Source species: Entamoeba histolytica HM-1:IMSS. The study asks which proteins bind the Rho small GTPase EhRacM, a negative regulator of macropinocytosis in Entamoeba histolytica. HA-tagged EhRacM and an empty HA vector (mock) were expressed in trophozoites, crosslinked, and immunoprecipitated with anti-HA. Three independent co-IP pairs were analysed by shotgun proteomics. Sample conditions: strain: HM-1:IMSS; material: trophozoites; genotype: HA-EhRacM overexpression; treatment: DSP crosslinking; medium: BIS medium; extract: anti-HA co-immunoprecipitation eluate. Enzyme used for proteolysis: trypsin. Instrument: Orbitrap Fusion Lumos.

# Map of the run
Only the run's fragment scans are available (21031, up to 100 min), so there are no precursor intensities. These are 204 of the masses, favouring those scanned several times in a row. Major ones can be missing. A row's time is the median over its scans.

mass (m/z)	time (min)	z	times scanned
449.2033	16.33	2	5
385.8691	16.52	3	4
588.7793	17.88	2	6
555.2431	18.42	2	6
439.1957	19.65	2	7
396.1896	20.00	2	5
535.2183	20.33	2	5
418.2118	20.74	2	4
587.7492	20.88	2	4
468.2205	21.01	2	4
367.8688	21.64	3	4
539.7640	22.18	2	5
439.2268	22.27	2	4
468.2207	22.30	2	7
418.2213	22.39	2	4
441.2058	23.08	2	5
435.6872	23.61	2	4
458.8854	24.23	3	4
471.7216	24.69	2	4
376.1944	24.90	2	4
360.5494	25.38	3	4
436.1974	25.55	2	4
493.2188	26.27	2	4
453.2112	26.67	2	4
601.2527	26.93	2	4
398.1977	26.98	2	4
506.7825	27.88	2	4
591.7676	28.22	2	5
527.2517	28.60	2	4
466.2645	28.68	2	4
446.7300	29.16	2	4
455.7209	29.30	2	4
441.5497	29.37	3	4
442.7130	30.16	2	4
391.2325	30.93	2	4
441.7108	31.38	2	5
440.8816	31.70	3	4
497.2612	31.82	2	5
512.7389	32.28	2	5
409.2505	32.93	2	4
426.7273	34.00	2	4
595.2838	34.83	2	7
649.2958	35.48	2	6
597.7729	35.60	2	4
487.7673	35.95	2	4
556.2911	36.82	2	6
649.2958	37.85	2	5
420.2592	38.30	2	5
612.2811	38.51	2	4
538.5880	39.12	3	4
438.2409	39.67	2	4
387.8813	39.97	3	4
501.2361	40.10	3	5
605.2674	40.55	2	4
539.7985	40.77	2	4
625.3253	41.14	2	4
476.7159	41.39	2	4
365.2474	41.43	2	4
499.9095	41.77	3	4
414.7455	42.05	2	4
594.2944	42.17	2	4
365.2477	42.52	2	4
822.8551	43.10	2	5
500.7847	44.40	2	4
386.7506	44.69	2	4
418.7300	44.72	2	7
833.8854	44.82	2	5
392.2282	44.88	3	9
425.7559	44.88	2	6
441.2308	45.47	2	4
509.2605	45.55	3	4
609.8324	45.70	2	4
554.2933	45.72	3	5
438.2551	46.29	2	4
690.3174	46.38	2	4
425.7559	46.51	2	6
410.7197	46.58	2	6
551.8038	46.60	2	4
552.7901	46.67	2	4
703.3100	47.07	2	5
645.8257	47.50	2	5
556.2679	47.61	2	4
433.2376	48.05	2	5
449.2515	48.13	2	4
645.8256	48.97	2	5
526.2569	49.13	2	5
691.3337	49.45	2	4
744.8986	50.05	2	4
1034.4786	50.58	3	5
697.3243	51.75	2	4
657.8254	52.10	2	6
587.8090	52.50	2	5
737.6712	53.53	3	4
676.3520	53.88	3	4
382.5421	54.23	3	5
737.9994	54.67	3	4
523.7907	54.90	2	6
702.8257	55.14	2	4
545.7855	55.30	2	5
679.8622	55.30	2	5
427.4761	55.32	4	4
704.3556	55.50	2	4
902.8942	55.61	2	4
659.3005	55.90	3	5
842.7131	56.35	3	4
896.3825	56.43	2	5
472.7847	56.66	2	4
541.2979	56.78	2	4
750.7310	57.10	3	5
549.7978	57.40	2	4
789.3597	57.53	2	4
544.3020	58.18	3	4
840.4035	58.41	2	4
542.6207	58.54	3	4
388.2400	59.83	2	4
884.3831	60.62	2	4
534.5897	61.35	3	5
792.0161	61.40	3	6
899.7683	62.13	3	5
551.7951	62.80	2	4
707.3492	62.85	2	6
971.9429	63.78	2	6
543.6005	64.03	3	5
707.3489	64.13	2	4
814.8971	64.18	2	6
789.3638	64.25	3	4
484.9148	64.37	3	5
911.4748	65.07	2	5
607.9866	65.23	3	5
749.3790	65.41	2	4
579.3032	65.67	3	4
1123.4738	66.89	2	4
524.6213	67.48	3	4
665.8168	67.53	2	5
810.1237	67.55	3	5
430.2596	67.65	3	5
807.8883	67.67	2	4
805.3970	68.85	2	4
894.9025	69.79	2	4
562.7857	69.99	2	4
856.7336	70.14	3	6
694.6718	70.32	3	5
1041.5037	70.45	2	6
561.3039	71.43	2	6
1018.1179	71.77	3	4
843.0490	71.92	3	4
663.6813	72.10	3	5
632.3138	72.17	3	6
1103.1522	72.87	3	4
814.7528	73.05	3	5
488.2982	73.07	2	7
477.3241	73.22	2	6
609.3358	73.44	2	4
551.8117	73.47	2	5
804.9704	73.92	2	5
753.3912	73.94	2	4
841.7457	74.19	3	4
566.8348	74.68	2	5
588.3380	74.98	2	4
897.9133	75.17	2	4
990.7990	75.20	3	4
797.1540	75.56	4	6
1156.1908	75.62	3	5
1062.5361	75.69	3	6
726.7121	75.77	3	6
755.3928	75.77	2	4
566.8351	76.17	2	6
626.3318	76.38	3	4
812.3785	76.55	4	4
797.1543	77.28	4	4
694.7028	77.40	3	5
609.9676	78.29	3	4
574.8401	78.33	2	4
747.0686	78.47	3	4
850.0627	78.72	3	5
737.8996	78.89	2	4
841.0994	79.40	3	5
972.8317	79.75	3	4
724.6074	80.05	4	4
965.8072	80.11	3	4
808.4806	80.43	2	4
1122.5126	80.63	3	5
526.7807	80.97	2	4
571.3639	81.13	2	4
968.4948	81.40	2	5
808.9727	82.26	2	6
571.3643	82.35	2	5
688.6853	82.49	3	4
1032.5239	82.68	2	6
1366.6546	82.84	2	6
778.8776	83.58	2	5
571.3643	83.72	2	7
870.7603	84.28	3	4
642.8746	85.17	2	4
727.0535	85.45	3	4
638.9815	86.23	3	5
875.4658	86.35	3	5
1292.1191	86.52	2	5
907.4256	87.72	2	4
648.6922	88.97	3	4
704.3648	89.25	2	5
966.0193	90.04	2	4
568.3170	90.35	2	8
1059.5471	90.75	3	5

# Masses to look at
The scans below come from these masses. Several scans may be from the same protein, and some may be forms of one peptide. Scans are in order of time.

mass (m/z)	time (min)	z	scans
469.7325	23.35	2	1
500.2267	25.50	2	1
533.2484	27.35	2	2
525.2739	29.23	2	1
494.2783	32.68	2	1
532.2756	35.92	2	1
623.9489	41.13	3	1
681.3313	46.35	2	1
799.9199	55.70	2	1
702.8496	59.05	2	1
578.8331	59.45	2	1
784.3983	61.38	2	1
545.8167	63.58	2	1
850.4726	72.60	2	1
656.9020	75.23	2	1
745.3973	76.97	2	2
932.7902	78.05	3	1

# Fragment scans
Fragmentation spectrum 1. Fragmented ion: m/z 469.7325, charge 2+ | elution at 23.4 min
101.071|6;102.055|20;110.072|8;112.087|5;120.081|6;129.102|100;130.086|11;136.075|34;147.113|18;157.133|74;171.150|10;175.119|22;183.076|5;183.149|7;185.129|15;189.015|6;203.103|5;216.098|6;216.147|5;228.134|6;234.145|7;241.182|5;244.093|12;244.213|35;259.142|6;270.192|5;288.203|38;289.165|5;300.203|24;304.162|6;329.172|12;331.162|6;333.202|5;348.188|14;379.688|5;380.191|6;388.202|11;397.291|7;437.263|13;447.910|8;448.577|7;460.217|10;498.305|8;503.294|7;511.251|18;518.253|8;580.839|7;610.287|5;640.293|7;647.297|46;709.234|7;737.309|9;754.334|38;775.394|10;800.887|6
Marked peaks: y1 = 147.113 | y2 = 234.145 | y3 = 348.188 | y4 = 511.251 | y5 = 640.293 | y6 = 754.334 | b2 = 185.129 | y1-H2O = 129.102 | y1-NH3 = 130.086 | y3-NH3 = 331.162 | y6-NH3 = 737.309 | a2 = 157.133 | imm(E) = 102.055 | imm(Y) = 136.075
Putative peptide: ALNEYNSK [near certain, 99%]
From: Adhesin 112 (EhADH112) (EHI_181220, A0A8U0WNY2)

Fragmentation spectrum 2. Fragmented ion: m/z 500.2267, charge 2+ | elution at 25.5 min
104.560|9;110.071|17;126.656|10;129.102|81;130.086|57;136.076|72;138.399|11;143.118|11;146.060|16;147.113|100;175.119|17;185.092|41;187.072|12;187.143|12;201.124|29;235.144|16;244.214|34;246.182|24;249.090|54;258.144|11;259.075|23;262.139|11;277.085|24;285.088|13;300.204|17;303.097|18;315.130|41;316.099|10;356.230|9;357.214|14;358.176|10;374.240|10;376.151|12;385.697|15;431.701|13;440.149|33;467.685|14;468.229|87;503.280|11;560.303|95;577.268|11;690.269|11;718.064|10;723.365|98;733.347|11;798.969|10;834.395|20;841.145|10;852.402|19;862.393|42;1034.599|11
Marked peaks: y1 = 147.113 | y2 = 246.182 | y3 = 374.240 | y4 = 503.280 | y5 = 560.303 | y6 = 723.365 | y7 = 852.402 | b2 = 277.085 | b3 = 440.149 | y1-H2O = 129.102 | y1-NH3 = 130.086 | y3-H2O = 356.230 | y3-NH3 = 357.214 | y7-H2O = 834.395 | b2-H2O = 259.075 | b3-CH4SO = 376.151 | b6-CH4SO = 690.269 | a2 = 249.090 | prec-CH4SO++ = 468.229 | GE internal = 187.072 | GEQ internal = 315.130 | imm(Y) = 136.076
Putative peptide: M[Oxidation]EYGEQVK [near certain, 99%]
From: Adhesin 112 (EhADH112) (EHI_181220, A0A8U0WNY2)

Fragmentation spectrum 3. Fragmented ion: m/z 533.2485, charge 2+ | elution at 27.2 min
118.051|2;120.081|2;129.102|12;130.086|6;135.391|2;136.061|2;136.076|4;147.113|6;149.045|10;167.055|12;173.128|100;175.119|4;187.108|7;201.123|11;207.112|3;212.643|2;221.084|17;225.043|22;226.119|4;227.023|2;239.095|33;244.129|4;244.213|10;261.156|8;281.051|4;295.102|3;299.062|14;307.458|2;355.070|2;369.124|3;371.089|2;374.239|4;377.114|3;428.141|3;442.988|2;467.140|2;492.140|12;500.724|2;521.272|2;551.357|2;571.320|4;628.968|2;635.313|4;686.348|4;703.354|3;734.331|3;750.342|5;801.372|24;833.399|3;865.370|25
Marked peaks: y1 = 147.113 | y2 = 261.156 | y3 = 374.239 | y4 = 521.272 | y5 = 635.313 | y6 = 750.342 | y7 = 865.370 | b2 = 201.123 | y1-H2O = 129.102 | y1-NH3 = 130.086 | y2-NH3 = 244.129 | y5-CH4SO = 571.320 | y6-CH4SO = 686.348 | y7-CH4SO = 801.372 | a2 = 173.128 | DNM[Oxidation] internal = 377.114 | DDNM[Oxidation] internal = 492.140
Putative peptide: SIDDNM[Oxidation]INK [near certain, 99%]
From: Adhesin 112 (EhADH112) (EHI_181220, A0A8U0WNY2)

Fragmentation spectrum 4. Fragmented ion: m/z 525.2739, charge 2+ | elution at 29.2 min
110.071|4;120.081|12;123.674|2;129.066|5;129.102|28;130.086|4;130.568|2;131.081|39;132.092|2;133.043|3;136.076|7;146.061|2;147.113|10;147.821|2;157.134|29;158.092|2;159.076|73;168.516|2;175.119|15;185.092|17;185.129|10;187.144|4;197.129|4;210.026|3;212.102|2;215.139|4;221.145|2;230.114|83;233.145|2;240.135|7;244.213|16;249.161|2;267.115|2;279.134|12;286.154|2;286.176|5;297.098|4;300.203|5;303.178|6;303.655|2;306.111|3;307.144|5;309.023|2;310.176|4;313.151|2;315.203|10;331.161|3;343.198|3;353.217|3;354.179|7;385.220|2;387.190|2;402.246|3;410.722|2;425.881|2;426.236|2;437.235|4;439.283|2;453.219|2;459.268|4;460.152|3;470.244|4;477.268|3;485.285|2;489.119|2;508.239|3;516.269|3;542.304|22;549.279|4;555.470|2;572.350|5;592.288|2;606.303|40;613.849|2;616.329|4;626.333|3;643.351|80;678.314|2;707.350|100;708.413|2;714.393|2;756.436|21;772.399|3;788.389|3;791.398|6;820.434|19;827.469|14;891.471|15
Marked peaks: y1 = 175.119 | y2 = 303.178 | y3 = 402.246 | y4 = 549.279 | y5 = 606.303 | y5++ = 303.655 | y6 = 707.350 | y6++ = 354.179 | y7 = 820.434 | y7++ = 410.722 | y8 = 891.471 | b2 = 159.076 | b3 = 230.114 | b4 = 343.198 | y1-NH3 = 158.092 | y2-NH3 = 286.154 | y3-NH3 = 385.220 | y4-CH4SO = 485.285 | y5-CH4SO = 542.304 | y6-CH4SO = 643.351 | y7-CH4SO = 756.436 | y8-CH4SO = 827.469 | y8-H2O++ = 437.235 | b3-H2O = 212.102 | b5-H2O = 426.236 | a2 = 131.081 | a4 = 315.203 | prec-H2O++ = 516.269 | AI-CO internal = 157.134 | AI internal = 185.129 | IT-CO internal = 187.144 | IT-H2O internal = 197.129 | IT internal = 215.139 | AIT internal = 286.176 | TGM[Oxidation] internal = 306.111
Putative peptide: SAAITGM[Oxidation]VQR [near certain, 99%]
From: Adhesin 112 (EhADH112) (EHI_181220, A0A8U0WNY2)

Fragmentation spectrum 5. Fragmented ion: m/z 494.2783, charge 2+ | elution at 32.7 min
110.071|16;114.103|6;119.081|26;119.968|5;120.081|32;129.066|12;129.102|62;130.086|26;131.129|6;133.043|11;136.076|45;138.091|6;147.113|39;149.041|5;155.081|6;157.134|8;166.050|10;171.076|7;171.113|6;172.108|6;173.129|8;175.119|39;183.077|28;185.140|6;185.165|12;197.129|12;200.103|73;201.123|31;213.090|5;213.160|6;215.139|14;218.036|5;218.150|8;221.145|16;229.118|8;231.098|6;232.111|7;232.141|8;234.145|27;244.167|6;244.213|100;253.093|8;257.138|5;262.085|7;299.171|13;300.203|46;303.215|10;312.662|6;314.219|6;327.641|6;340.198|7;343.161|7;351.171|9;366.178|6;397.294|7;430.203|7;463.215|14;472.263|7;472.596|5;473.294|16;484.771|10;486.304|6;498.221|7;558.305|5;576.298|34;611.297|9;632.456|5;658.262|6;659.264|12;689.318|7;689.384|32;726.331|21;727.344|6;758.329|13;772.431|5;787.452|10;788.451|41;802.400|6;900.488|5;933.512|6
Marked peaks: y1 = 147.113 | y2 = 234.145 | y4 = 463.215 | y4++ = 232.111 | y5 = 576.298 | y6 = 689.384 | y7 = 788.451 | b2 = 200.103 | b3 = 299.171 | y1-H2O = 129.102 | y1-NH3 = 130.086 | b2-NH3 = 183.077 | a2 = 172.108 | LND internal = 343.161
Putative peptide: AQVILNDSK [near certain, 99%]
From: Adhesin 112 (EhADH112) (EHI_181220, A0A8U0WNY2)

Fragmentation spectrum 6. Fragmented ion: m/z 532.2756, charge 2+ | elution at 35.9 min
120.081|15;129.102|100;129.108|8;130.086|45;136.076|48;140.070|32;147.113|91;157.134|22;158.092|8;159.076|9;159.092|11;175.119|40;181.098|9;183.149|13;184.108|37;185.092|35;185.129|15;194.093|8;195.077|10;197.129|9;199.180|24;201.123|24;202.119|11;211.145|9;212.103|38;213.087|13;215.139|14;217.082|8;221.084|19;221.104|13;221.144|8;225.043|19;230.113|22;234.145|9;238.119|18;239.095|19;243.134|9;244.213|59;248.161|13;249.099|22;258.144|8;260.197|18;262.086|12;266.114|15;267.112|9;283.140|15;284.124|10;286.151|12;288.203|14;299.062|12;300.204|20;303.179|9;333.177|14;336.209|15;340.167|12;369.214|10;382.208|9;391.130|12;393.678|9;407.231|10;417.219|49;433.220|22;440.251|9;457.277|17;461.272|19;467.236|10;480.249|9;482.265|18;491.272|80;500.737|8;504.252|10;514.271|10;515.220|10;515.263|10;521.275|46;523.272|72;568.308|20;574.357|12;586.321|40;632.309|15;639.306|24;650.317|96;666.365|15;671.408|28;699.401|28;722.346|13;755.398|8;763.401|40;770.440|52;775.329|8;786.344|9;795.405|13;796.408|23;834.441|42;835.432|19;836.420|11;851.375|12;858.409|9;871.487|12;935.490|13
Marked peaks: y1 = 147.113 | y2 = 260.197 | y3 = 407.231 | y4 = 521.275 | y5 = 650.317 | y6 = 763.401 | y6++ = 382.208 | y7 = 834.441 | y8 = 935.490 | b2 = 230.113 | y1-H2O = 129.102 | y1-NH3 = 130.086 | y4-CH4SO = 457.277 | y4-NH3 = 504.252 | y5-CH4SO = 586.321 | y5-H2O = 632.309 | y6-CH4SO = 699.401 | y7-CH4SO = 770.440 | y8-CH4SO = 871.487 | b2-H2O = 212.103 | b2-NH3 = 213.087 | b3-H2O = 283.140 | b3-NH3 = 284.124 | b6-H2O = 639.306 | b7-H2O = 786.344 | a2 = 202.119 | prec-H2O++ = 523.272 | ENM[Oxidation] internal = 391.130
Putative peptide: QTALENM[Oxidation]IK [near certain, 99%]
From: Adhesin 112 (EhADH112) (EHI_181220, A0A8U0WNY2)

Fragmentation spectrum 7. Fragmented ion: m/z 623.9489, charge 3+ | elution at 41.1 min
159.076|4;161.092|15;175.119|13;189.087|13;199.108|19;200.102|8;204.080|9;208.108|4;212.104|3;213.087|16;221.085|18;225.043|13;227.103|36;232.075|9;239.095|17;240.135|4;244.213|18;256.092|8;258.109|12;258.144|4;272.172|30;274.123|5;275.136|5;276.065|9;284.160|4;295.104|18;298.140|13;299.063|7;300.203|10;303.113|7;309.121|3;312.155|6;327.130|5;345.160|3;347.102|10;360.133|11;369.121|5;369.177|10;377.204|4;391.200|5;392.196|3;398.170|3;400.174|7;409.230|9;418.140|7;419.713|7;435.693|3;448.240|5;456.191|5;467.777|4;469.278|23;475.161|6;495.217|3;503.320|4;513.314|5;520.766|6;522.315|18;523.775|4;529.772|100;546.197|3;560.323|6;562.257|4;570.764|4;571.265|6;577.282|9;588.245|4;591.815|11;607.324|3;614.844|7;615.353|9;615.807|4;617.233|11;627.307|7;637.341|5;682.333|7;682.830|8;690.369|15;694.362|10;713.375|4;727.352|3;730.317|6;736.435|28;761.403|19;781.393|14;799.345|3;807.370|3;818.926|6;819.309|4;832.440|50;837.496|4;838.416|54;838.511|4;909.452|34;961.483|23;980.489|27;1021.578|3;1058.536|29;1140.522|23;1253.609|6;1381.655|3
Marked peaks: y1 = 175.119 | y2 = 272.172 | y3 = 409.230 | y4 = 522.315 | y5 = 637.341 | y6 = 694.362 | y7 = 781.393 | y7++ = 391.200 | y8 = 838.416 | y8++ = 419.713 | y9 = 909.452 | y10 = 980.489 | y11 = 1140.522 | y11++ = 570.764 | y12 = 1253.609 | y12++ = 627.307 | y13 = 1381.655 | b3 = 258.109 | b4 = 418.140 | b6 = 617.233 | b7 = 730.317 | y11-NH3++ = 562.257 | y13-H2O++ = 682.333 | AAG internal = 200.102 | C[Carbamidomethyl]AA internal = 303.113 | LC[Carbamidomethyl]A internal = 345.160 | ADC[Carbamidomethyl] internal = 347.102 | C[Carbamidomethyl]AQ internal = 360.133 | DC[Carbamidomethyl]AQ internal = 475.161 | y13-H2O++ iso1 = 682.830
Putative peptide: AADC[Carbamidomethyl]AQLC[Carbamidomethyl]AAGSGDLHPR [near certain, 99%]
From: Adhesin 112 (EhADH112) (EHI_181220, A0A8U0WNY2)

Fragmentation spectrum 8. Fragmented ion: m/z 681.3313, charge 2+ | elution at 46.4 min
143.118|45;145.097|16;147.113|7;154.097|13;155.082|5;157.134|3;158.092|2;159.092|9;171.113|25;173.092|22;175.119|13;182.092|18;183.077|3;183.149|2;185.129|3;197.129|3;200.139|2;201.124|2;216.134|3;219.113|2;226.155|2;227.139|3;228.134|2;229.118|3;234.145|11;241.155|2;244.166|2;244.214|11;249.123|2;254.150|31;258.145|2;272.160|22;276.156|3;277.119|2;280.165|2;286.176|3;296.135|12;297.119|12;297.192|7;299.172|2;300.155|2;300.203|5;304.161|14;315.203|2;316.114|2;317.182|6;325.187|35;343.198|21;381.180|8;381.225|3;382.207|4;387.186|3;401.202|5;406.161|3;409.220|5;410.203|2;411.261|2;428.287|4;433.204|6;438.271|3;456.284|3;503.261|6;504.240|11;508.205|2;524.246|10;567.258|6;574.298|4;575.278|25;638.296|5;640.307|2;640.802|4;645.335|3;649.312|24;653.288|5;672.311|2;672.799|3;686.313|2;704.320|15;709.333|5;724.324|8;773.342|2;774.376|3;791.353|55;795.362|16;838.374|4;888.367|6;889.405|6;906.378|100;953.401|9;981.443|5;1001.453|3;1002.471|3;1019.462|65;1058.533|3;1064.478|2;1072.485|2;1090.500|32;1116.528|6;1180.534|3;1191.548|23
Marked peaks: y1 = 175.119 | y2 = 304.161 | y3 = 433.204 | y4 = 504.240 | y5 = 575.278 | y6 = 704.320 | y7 = 791.353 | y8 = 906.378 | y9 = 1019.462 | y10 = 1090.500 | y11 = 1191.548 | b2 = 171.113 | b3 = 272.160 | b4 = 343.198 | b5 = 456.284 | y1-NH3 = 158.092 | y6-H2O = 686.313 | y7-H2O = 773.342 | y8-H2O = 888.367 | y9-H2O = 1001.453 | y10-H2O = 1072.485 | b3-H2O = 254.150 | b4-H2O = 325.187 | b5-H2O = 438.271 | a2 = 143.118 | a3 = 244.166 | a4 = 315.203 | a5 = 428.287 | TA-CO internal = 145.097 | TA-H2O internal = 155.082 | AL-CO internal = 157.134 | TA internal = 173.092 | AL internal = 185.129 | LD-CO internal = 201.124 | LD internal = 229.118 | ITA internal = 286.176 | ALD internal = 300.155 | ALDS internal = 387.186 | TALD internal = 401.202
Putative peptide: GITALDSEAAEER [near certain, 99%]
From: Adhesin 112 (EhADH112) (EHI_181220, A0A8U0WNY2)

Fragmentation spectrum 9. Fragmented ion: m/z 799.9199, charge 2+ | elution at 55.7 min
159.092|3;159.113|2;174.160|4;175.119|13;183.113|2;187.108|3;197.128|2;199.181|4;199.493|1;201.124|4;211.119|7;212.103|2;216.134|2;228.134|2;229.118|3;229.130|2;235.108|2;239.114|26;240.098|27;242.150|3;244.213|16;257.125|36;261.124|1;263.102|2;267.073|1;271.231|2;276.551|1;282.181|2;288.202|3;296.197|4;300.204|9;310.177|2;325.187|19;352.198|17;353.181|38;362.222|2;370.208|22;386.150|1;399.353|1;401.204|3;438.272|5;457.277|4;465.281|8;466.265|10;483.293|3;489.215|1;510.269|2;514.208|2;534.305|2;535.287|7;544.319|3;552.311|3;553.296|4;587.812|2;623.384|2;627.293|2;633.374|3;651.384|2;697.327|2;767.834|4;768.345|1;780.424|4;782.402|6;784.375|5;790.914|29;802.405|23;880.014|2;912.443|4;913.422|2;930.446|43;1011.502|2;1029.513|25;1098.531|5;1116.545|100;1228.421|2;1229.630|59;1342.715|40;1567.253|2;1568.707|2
Marked peaks: y1 = 175.119 | y2 = 288.202 | y4 = 544.319 | y6++ = 401.204 | y7 = 930.446 | y8 = 1029.513 | y9 = 1116.545 | y10 = 1229.630 | y11 = 1342.715 | b2 = 257.125 | b3 = 370.208 | b4 = 483.293 | y6-NH3 = 784.375 | y7-H2O = 912.443 | y7-NH3 = 913.422 | y8-H2O = 1011.502 | y9-H2O = 1098.531 | b2-H2O = 239.114 | b2-NH3 = 240.098 | b3-H2O = 352.198 | b3-NH3 = 353.181 | b4-H2O = 465.281 | b4-NH3 = 466.265 | b5-H2O = 552.311 | b5-NH3 = 553.296 | b6-H2O = 651.384 | b7-H2O = 780.424 | a2 = 229.130 | prec-H2O++ = 790.914 | SV-CO internal = 159.113 | IS-H2O internal = 183.113 | SV internal = 187.108 | IS internal = 201.124 | VE internal = 229.118 | QI internal = 242.150 | PC[Carbamidomethyl]Q internal = 386.150 | PC[Carbamidomethyl]QQ internal = 514.208 | PC[Carbamidomethyl]QQL internal = 627.293
Putative peptide: QQIISVEPC[Carbamidomethyl]QQLR [near certain, 99%]
From: Adhesin 112 (EhADH112) (EHI_181220, A0A8U0WNY2)

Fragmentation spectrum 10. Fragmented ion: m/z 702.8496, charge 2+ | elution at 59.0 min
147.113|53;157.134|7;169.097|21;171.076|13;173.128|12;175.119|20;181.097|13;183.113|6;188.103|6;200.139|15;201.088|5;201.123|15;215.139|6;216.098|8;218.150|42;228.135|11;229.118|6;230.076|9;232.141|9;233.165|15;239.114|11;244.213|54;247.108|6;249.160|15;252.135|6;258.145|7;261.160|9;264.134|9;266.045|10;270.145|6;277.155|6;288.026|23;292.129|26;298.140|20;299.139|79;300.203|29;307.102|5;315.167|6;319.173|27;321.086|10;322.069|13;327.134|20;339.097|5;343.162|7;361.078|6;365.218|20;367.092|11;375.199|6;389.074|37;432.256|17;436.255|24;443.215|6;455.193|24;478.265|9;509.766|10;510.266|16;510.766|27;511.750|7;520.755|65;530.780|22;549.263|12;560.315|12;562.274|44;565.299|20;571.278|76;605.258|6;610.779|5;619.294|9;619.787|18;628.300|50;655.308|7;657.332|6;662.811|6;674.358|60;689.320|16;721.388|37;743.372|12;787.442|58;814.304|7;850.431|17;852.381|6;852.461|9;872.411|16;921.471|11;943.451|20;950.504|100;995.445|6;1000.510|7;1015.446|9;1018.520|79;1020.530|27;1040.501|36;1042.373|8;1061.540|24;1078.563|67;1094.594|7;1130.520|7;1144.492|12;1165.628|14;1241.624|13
Marked peaks: y1 = 175.119 | y2 = 232.141 | y3 = 319.173 | y4 = 432.256 | y5 = 560.315 | y6 = 674.358 | y7 = 787.442 | y8 = 950.504 | y9 = 1078.563 | y10 = 1241.624 | b2 = 327.134 | b3 = 455.193 | y6-NH3 = 657.332 | y9-NH3 = 1061.540 | y9-H2O++ = 530.780 | a2 = 299.139 | LSG internal = 258.145
Putative peptide: YYQYLNQLSGR [near certain, 99%]
From: Adhesin 112 (EhADH112) (EHI_181220, A0A8U0WNY2)

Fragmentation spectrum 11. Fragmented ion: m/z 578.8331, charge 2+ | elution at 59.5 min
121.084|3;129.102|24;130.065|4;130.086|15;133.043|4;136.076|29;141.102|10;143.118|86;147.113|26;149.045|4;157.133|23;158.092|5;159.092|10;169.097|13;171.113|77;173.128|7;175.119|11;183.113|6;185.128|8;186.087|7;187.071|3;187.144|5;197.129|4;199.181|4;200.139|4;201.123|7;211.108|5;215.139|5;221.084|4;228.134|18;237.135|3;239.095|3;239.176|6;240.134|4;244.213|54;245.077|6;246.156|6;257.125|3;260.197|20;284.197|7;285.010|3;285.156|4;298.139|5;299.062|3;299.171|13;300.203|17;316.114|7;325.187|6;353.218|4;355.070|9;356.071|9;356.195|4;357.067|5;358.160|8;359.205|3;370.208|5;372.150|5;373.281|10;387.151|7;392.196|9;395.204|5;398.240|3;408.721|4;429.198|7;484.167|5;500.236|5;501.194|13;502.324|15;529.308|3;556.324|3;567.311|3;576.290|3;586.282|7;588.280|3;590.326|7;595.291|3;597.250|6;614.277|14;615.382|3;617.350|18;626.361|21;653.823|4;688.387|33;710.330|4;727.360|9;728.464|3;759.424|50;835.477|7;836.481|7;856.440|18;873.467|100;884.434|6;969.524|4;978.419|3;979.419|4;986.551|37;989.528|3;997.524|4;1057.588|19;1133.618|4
Marked peaks: y1 = 147.113 | y2 = 260.197 | y3 = 373.281 | y4 = 502.324 | y5 = 617.350 | y6 = 688.387 | y7 = 759.424 | y8 = 873.467 | y9 = 986.551 | y10 = 1057.588 | b2 = 171.113 | b3 = 284.197 | b4 = 398.240 | y1-H2O = 129.102 | y1-NH3 = 130.086 | y8-NH3 = 856.440 | y9-NH3 = 969.524 | a2 = 143.118 | AI-CO internal = 157.133 | NA-CO internal = 158.092 | AI internal = 185.128 | NA internal = 186.087 | AD internal = 187.071 | IN-CO internal = 200.139 | IN internal = 228.134 | DE internal = 245.077 | NAA internal = 257.125 | AIN internal = 299.171 | ADE internal = 316.114 | DEI internal = 358.160 | AINA internal = 370.208 | NAAD internal = 372.150 | AADE internal = 387.151 | ADEI internal = 429.198
Putative peptide: VAINAADEILK [near certain, 99%]
From: Adhesin 112 (EhADH112) (EHI_181220, A0A8U0WNY2)

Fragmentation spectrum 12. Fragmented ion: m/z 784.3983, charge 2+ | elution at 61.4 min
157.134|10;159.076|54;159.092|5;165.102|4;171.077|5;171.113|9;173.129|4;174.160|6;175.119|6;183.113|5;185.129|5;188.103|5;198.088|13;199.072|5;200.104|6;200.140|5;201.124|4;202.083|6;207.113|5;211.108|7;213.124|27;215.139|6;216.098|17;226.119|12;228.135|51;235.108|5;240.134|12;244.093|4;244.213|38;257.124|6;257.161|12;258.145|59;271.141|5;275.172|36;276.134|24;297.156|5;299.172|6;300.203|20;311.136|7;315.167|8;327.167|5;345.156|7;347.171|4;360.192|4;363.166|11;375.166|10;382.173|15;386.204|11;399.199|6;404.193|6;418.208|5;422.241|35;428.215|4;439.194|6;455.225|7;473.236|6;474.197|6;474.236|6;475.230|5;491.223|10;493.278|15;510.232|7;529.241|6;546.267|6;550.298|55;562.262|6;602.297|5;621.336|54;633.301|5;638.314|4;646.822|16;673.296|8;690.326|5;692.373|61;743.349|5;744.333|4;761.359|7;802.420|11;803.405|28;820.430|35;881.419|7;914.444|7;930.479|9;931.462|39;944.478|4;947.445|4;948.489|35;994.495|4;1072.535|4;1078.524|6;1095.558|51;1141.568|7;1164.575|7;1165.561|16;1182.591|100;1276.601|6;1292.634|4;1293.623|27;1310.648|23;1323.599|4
Marked peaks: y2 = 275.172 | y3 = 422.241 | y4 = 493.278 | y5 = 550.298 | y6 = 621.336 | y7 = 692.373 | y8 = 820.430 | y9 = 948.489 | y10 = 1095.558 | y11 = 1182.591 | y12 = 1310.648 | b2 = 159.076 | b3 = 258.145 | b4 = 386.204 | b5 = 473.236 | b13 = 1293.623 | y2-H2O = 257.161 | y8-NH3 = 803.405 | y9-NH3 = 931.462 | y10-NH3 = 1078.524 | y11-H2O = 1164.575 | y11-NH3 = 1165.561 | y12-H2O = 1292.634 | y12-H2O++ = 646.822 | b3-H2O = 240.134 | b5-H2O = 455.225 | b6-H2O = 602.297 | b13-NH3 = 1276.601 | AV internal = 171.113 | QS-CO internal = 188.103 | QS-H2O internal = 198.088 | QA internal = 200.104 | VQ-CO internal = 200.140 | SF-CO internal = 207.113 | QS internal = 216.098 | VQ internal = 228.135 | SF internal = 235.108 | QQ internal = 257.124 | QAA internal = 271.141 | FQ internal = 276.134 | VQS-H2O internal = 297.156 | AVQ internal = 299.172 | VQS internal = 315.167 | QSF-H2O internal = 345.156 | AFQ internal = 347.171 | QSF internal = 363.166 | QQAA internal = 399.199 | FQQ internal = 404.193 | FQQA internal = 475.230 | QSFQ internal = 491.223
Putative peptide: SAVQSFQQAAGAFQK [near certain, 99%]
From: Adhesin 112 (EhADH112) (EHI_181220, A0A8U0WNY2)

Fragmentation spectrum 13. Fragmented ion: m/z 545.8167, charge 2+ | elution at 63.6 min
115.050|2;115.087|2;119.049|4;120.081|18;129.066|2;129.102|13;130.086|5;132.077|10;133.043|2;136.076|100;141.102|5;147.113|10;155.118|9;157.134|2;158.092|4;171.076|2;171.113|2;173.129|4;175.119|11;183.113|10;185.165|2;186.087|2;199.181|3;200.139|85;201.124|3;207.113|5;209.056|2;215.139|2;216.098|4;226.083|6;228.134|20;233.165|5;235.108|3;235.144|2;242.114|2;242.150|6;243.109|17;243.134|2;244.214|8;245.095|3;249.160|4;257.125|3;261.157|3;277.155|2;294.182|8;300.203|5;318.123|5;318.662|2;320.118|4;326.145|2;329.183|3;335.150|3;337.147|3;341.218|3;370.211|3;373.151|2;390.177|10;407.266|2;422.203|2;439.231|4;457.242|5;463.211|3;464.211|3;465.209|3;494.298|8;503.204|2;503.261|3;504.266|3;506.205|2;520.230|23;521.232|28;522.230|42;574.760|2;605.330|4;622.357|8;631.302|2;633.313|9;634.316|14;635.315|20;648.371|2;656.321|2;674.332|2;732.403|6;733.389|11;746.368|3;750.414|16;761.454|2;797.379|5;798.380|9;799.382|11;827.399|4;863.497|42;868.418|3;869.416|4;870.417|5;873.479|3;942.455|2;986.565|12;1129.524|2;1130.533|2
Marked peaks: y1 = 147.113 | y2 = 294.182 | y3 = 407.266 | y4 = 494.298 | y5 = 622.357 | y6 = 750.414 | y7 = 863.497 | b2 = 228.134 | b3 = 341.218 | y1-H2O = 129.102 | y1-NH3 = 130.086 | y2-NH3 = 277.155 | y5-NH3 = 605.330 | y6-H2O = 732.403 | y6-NH3 = 733.389 | a2 = 200.139 | QSL internal = 329.183 | IQQ internal = 370.211 | IQQS internal = 457.242 | imm(F) = 120.081
Putative peptide: NIIQQSLFK [near certain, 99%]
From: Adhesin 112 (EhADH112) (EHI_181220, A0A8U0WNY2)

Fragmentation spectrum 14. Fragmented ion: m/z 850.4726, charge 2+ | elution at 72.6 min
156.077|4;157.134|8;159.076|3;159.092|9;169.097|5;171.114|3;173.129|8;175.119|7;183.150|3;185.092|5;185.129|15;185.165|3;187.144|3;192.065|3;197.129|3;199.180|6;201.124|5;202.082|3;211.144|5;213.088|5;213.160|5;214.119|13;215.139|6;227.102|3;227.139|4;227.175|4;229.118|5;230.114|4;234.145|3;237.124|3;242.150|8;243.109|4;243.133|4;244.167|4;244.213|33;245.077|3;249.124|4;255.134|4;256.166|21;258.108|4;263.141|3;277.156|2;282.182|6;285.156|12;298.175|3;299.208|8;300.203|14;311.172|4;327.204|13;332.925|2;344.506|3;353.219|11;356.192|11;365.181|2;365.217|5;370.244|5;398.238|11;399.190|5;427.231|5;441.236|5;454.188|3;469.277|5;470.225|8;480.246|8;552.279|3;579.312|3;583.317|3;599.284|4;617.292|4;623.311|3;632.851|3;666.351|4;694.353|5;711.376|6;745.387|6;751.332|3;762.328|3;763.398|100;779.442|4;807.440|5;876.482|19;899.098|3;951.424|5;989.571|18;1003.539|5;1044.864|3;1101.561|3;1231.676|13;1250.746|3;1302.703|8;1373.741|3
Marked peaks: y3 = 365.217 | y4 = 480.246 | y5 = 579.312 | y6 = 666.351 | y7 = 763.398 | y8 = 876.482 | y9 = 989.571 | y11 = 1231.676 | y12 = 1302.703 | y13 = 1373.741 | b2 = 185.129 | b3 = 256.166 | b4 = 327.204 | b5 = 398.238 | b6 = 469.277 | b7 = 583.317 | b8 = 711.376 | y2-NH3 = 277.156 | y7-H2O = 745.387 | b8-NH3 = 694.353 | b9-NH3 = 807.440 | a2 = 157.134 | a4 = 299.208 | a5 = 370.244 | IP-CO internal = 183.150 | PS internal = 185.092 | LI-CO internal = 199.180 | IP internal = 211.144 | AAA internal = 214.119 | LI internal = 227.175 | QL internal = 242.150 | NQ internal = 243.109 | AAAA internal = 285.156 | IPS internal = 298.175 | NQL internal = 356.192 | PSVD internal = 399.190 | ANQL internal = 427.231 | PSVDA internal = 470.225 | PSVDAF internal = 617.292
Putative peptide: LAAAAANQLIPSVDAFK [near certain, 99%]
From: Adhesin 112 (EhADH112) (EHI_181220, A0A8U0WNY2)

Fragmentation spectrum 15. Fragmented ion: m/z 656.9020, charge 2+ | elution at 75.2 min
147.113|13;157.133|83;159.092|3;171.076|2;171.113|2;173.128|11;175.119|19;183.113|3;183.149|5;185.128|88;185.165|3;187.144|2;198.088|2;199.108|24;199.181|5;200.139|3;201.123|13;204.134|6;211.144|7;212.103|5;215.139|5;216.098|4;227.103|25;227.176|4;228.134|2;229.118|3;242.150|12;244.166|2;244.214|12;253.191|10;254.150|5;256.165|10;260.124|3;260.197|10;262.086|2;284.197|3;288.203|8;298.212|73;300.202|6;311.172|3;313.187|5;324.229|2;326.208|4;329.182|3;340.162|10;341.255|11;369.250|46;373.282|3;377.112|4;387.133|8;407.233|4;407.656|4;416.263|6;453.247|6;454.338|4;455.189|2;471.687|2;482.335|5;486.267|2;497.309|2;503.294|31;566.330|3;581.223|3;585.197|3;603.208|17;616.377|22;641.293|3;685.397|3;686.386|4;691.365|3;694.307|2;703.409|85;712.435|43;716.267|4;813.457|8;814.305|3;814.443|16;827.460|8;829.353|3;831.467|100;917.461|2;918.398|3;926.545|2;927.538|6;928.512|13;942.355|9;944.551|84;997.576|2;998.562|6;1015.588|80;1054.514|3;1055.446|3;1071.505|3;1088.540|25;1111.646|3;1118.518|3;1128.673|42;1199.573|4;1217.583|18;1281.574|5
Marked peaks: y1 = 175.119 | y2 = 288.203 | y3 = 416.263 | y4 = 503.294 | y5 = 616.377 | y6 = 703.409 | y7 = 831.467 | y8 = 944.551 | y9 = 1015.588 | y10 = 1128.673 | b2 = 185.128 | b3 = 298.212 | b4 = 369.250 | b5 = 482.335 | y4-NH3 = 486.267 | y6-H2O = 685.397 | y6-NH3 = 686.386 | y7-H2O = 813.457 | y7-NH3 = 814.443 | y7-H2O++ = 407.233 | y8-H2O = 926.545 | y9-H2O = 997.576 | y9-NH3 = 998.562 | y10-NH3 = 1111.646 | a2 = 157.133 | a4 = 341.255 | a5 = 454.338 | SL-CO internal = 173.128 | SL-H2O internal = 183.113 | QS-H2O internal = 198.088 | IL-CO internal = 199.181 | SL internal = 201.123 | QS internal = 216.098 | IL internal = 227.176 | LQ internal = 242.150 | LQS-H2O internal = 311.172 | ALQ internal = 313.187 | LQS internal = 329.182
Putative peptide: AILALQSLSQLR [near certain, 99%]
From: Adhesin 112 (EhADH112) (EHI_181220, A0A8U0WNY2)

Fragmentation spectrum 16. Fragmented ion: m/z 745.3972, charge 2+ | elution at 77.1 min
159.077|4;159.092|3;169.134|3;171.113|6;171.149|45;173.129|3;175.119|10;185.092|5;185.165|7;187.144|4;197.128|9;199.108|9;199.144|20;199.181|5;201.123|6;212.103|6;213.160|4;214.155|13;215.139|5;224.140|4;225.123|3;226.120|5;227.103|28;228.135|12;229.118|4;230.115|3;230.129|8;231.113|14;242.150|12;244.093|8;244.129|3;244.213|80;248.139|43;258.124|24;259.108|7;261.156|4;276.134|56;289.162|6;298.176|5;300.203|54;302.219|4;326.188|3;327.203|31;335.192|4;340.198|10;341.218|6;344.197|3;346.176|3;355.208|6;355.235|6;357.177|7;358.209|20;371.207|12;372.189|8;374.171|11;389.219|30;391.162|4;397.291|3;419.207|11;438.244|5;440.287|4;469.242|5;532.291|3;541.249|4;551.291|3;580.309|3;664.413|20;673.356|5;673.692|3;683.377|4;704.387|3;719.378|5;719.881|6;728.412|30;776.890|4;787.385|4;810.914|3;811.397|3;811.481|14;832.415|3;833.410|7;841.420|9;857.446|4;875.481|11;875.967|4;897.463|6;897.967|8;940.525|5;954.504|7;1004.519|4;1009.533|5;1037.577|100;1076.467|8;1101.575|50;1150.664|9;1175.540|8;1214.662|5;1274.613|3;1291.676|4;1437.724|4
Marked peaks: y1 = 175.119 | y3 = 419.207 | y4 = 532.291 | y6 = 728.412 | y7 = 875.481 | y7++ = 438.244 | y8 = 1004.519 | y9 = 1101.575 | y9++ = 551.291 | y10 = 1214.662 | b2 = 276.134 | b3 = 389.219 | y3-CH4SO = 355.208 | y6-CH4SO = 664.413 | y7-CH4SO = 811.481 | y8-CH4SO = 940.525 | y9-CH4SO = 1037.577 | y10-CH4SO = 1150.664 | b2-H2O = 258.124 | b2-NH3 = 259.108 | b3-H2O = 371.207 | b3-NH3 = 372.189 | b4-NH3 = 469.242 | b7-H2O = 841.420 | a2 = 248.139 | FPV internal = 344.197 | PEF internal = 374.171 | PEFPVI internal = 683.377
Putative peptide: QFIPEFPVIPM[Oxidation]R [near certain, 99%]
From: Adhesin 112 (EhADH112) (EHI_181220, A0A8U0WNY2)

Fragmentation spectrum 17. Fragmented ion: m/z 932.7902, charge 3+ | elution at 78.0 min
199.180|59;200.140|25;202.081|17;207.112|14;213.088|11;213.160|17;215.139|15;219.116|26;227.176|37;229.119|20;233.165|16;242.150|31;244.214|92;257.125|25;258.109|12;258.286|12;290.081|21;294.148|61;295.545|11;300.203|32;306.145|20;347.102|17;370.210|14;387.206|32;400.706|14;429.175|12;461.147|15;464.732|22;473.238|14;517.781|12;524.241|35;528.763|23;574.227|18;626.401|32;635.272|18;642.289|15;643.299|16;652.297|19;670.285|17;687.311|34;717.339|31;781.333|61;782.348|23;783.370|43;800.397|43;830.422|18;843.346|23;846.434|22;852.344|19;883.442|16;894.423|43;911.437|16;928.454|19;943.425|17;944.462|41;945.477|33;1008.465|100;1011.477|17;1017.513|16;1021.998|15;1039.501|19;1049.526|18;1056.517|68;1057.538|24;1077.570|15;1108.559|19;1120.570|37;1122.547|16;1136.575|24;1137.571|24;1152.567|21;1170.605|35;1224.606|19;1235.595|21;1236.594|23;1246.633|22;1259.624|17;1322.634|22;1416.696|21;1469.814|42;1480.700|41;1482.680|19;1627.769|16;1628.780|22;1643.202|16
Marked peaks: y2 = 294.148 | y4 = 524.241 | y5 = 652.297 | y6 = 781.333 | y7 = 894.423 | y8 = 1008.465 | y10 = 1235.595 | y11 = 1322.634 | y13 = 1480.700 | y14 = 1627.769 | b2 = 227.176 | b3 = 387.206 | b6 = 687.311 | b7 = 800.397 | b8 = 928.454 | b9 = 1056.517 | y5-NH3 = 635.272 | y6-CH4SO = 717.339 | y7-CH4SO = 830.422 | y13-CH4SO = 1416.696 | b6-NH3 = 670.285 | b7-NH3 = 783.370 | b8-NH3 = 911.437 | b9-NH3 = 1039.501 | b10-NH3 = 1152.567 | a2 = 199.180 | FGT internal = 306.145 | C[Carbamidomethyl]EG internal = 347.102 | IQQ internal = 370.210 | C[Carbamidomethyl]EGN internal = 461.147 | y10 iso1 = 1236.594 | y14 iso1 = 1628.780
Putative peptide: LLC[Carbamidomethyl]EGNIQQLFGTSNINIEQTEM[Oxidation]K [near certain, 99%]
From: Adhesin 112 (EhADH112) (EHI_181220, A0A8U0WNY2)

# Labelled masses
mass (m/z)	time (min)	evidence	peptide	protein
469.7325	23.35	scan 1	ALNEYNSK	Adhesin 112 (EhADH112) (A0A8U0WNY2)
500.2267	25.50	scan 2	M[Oxidation]EYGEQVK	Adhesin 112 (EhADH112) (A0A8U0WNY2)
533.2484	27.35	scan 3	SIDDNM[Oxidation]INK	Adhesin 112 (EhADH112) (A0A8U0WNY2)
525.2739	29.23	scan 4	SAAITGM[Oxidation]VQR	Adhesin 112 (EhADH112) (A0A8U0WNY2)
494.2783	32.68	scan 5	AQVILNDSK	Adhesin 112 (EhADH112) (A0A8U0WNY2)
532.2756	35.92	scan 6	QTALENM[Oxidation]IK	Adhesin 112 (EhADH112) (A0A8U0WNY2)
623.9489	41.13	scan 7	AADC[Carbamidomethyl]AQLC[Carbamidomethyl]AAGSGDLHPR	Adhesin 112 (EhADH112) (A0A8U0WNY2)
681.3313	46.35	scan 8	GITALDSEAAEER	Adhesin 112 (EhADH112) (A0A8U0WNY2)
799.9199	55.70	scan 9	QQIISVEPC[Carbamidomethyl]QQLR	Adhesin 112 (EhADH112) (A0A8U0WNY2)
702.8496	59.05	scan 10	YYQYLNQLSGR	Adhesin 112 (EhADH112) (A0A8U0WNY2)
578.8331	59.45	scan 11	VAINAADEILK	Adhesin 112 (EhADH112) (A0A8U0WNY2)
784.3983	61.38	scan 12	SAVQSFQQAAGAFQK	Adhesin 112 (EhADH112) (A0A8U0WNY2)
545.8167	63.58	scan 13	NIIQQSLFK	Adhesin 112 (EhADH112) (A0A8U0WNY2)
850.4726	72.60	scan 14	LAAAAANQLIPSVDAFK	Adhesin 112 (EhADH112) (A0A8U0WNY2)
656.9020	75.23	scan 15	AILALQSLSQLR	Adhesin 112 (EhADH112) (A0A8U0WNY2)
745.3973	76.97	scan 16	QFIPEFPVIPM[Oxidation]R	Adhesin 112 (EhADH112) (A0A8U0WNY2)
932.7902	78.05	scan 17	LLC[Carbamidomethyl]EGNIQQLFGTSNINIEQTEM[Oxidation]K	Adhesin 112 (EhADH112) (A0A8U0WNY2)

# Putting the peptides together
- Scans 1, 2, 3, 4, 5, 6, 7, 8, 9, 10, 11, 12, 13, 14, 15, 16 and 17: 17 peptides of Adhesin 112 (EhADH112) (EHI_181220, A0A8U0WNY2). These scans cover residues 4-15, 39-63, 69-79, 140-172, 206-222, 260-267, 356-372, 437-449, 487-495, 505-528, 537-545, 580-588, 602-611 and 614-624 of its 687 residues.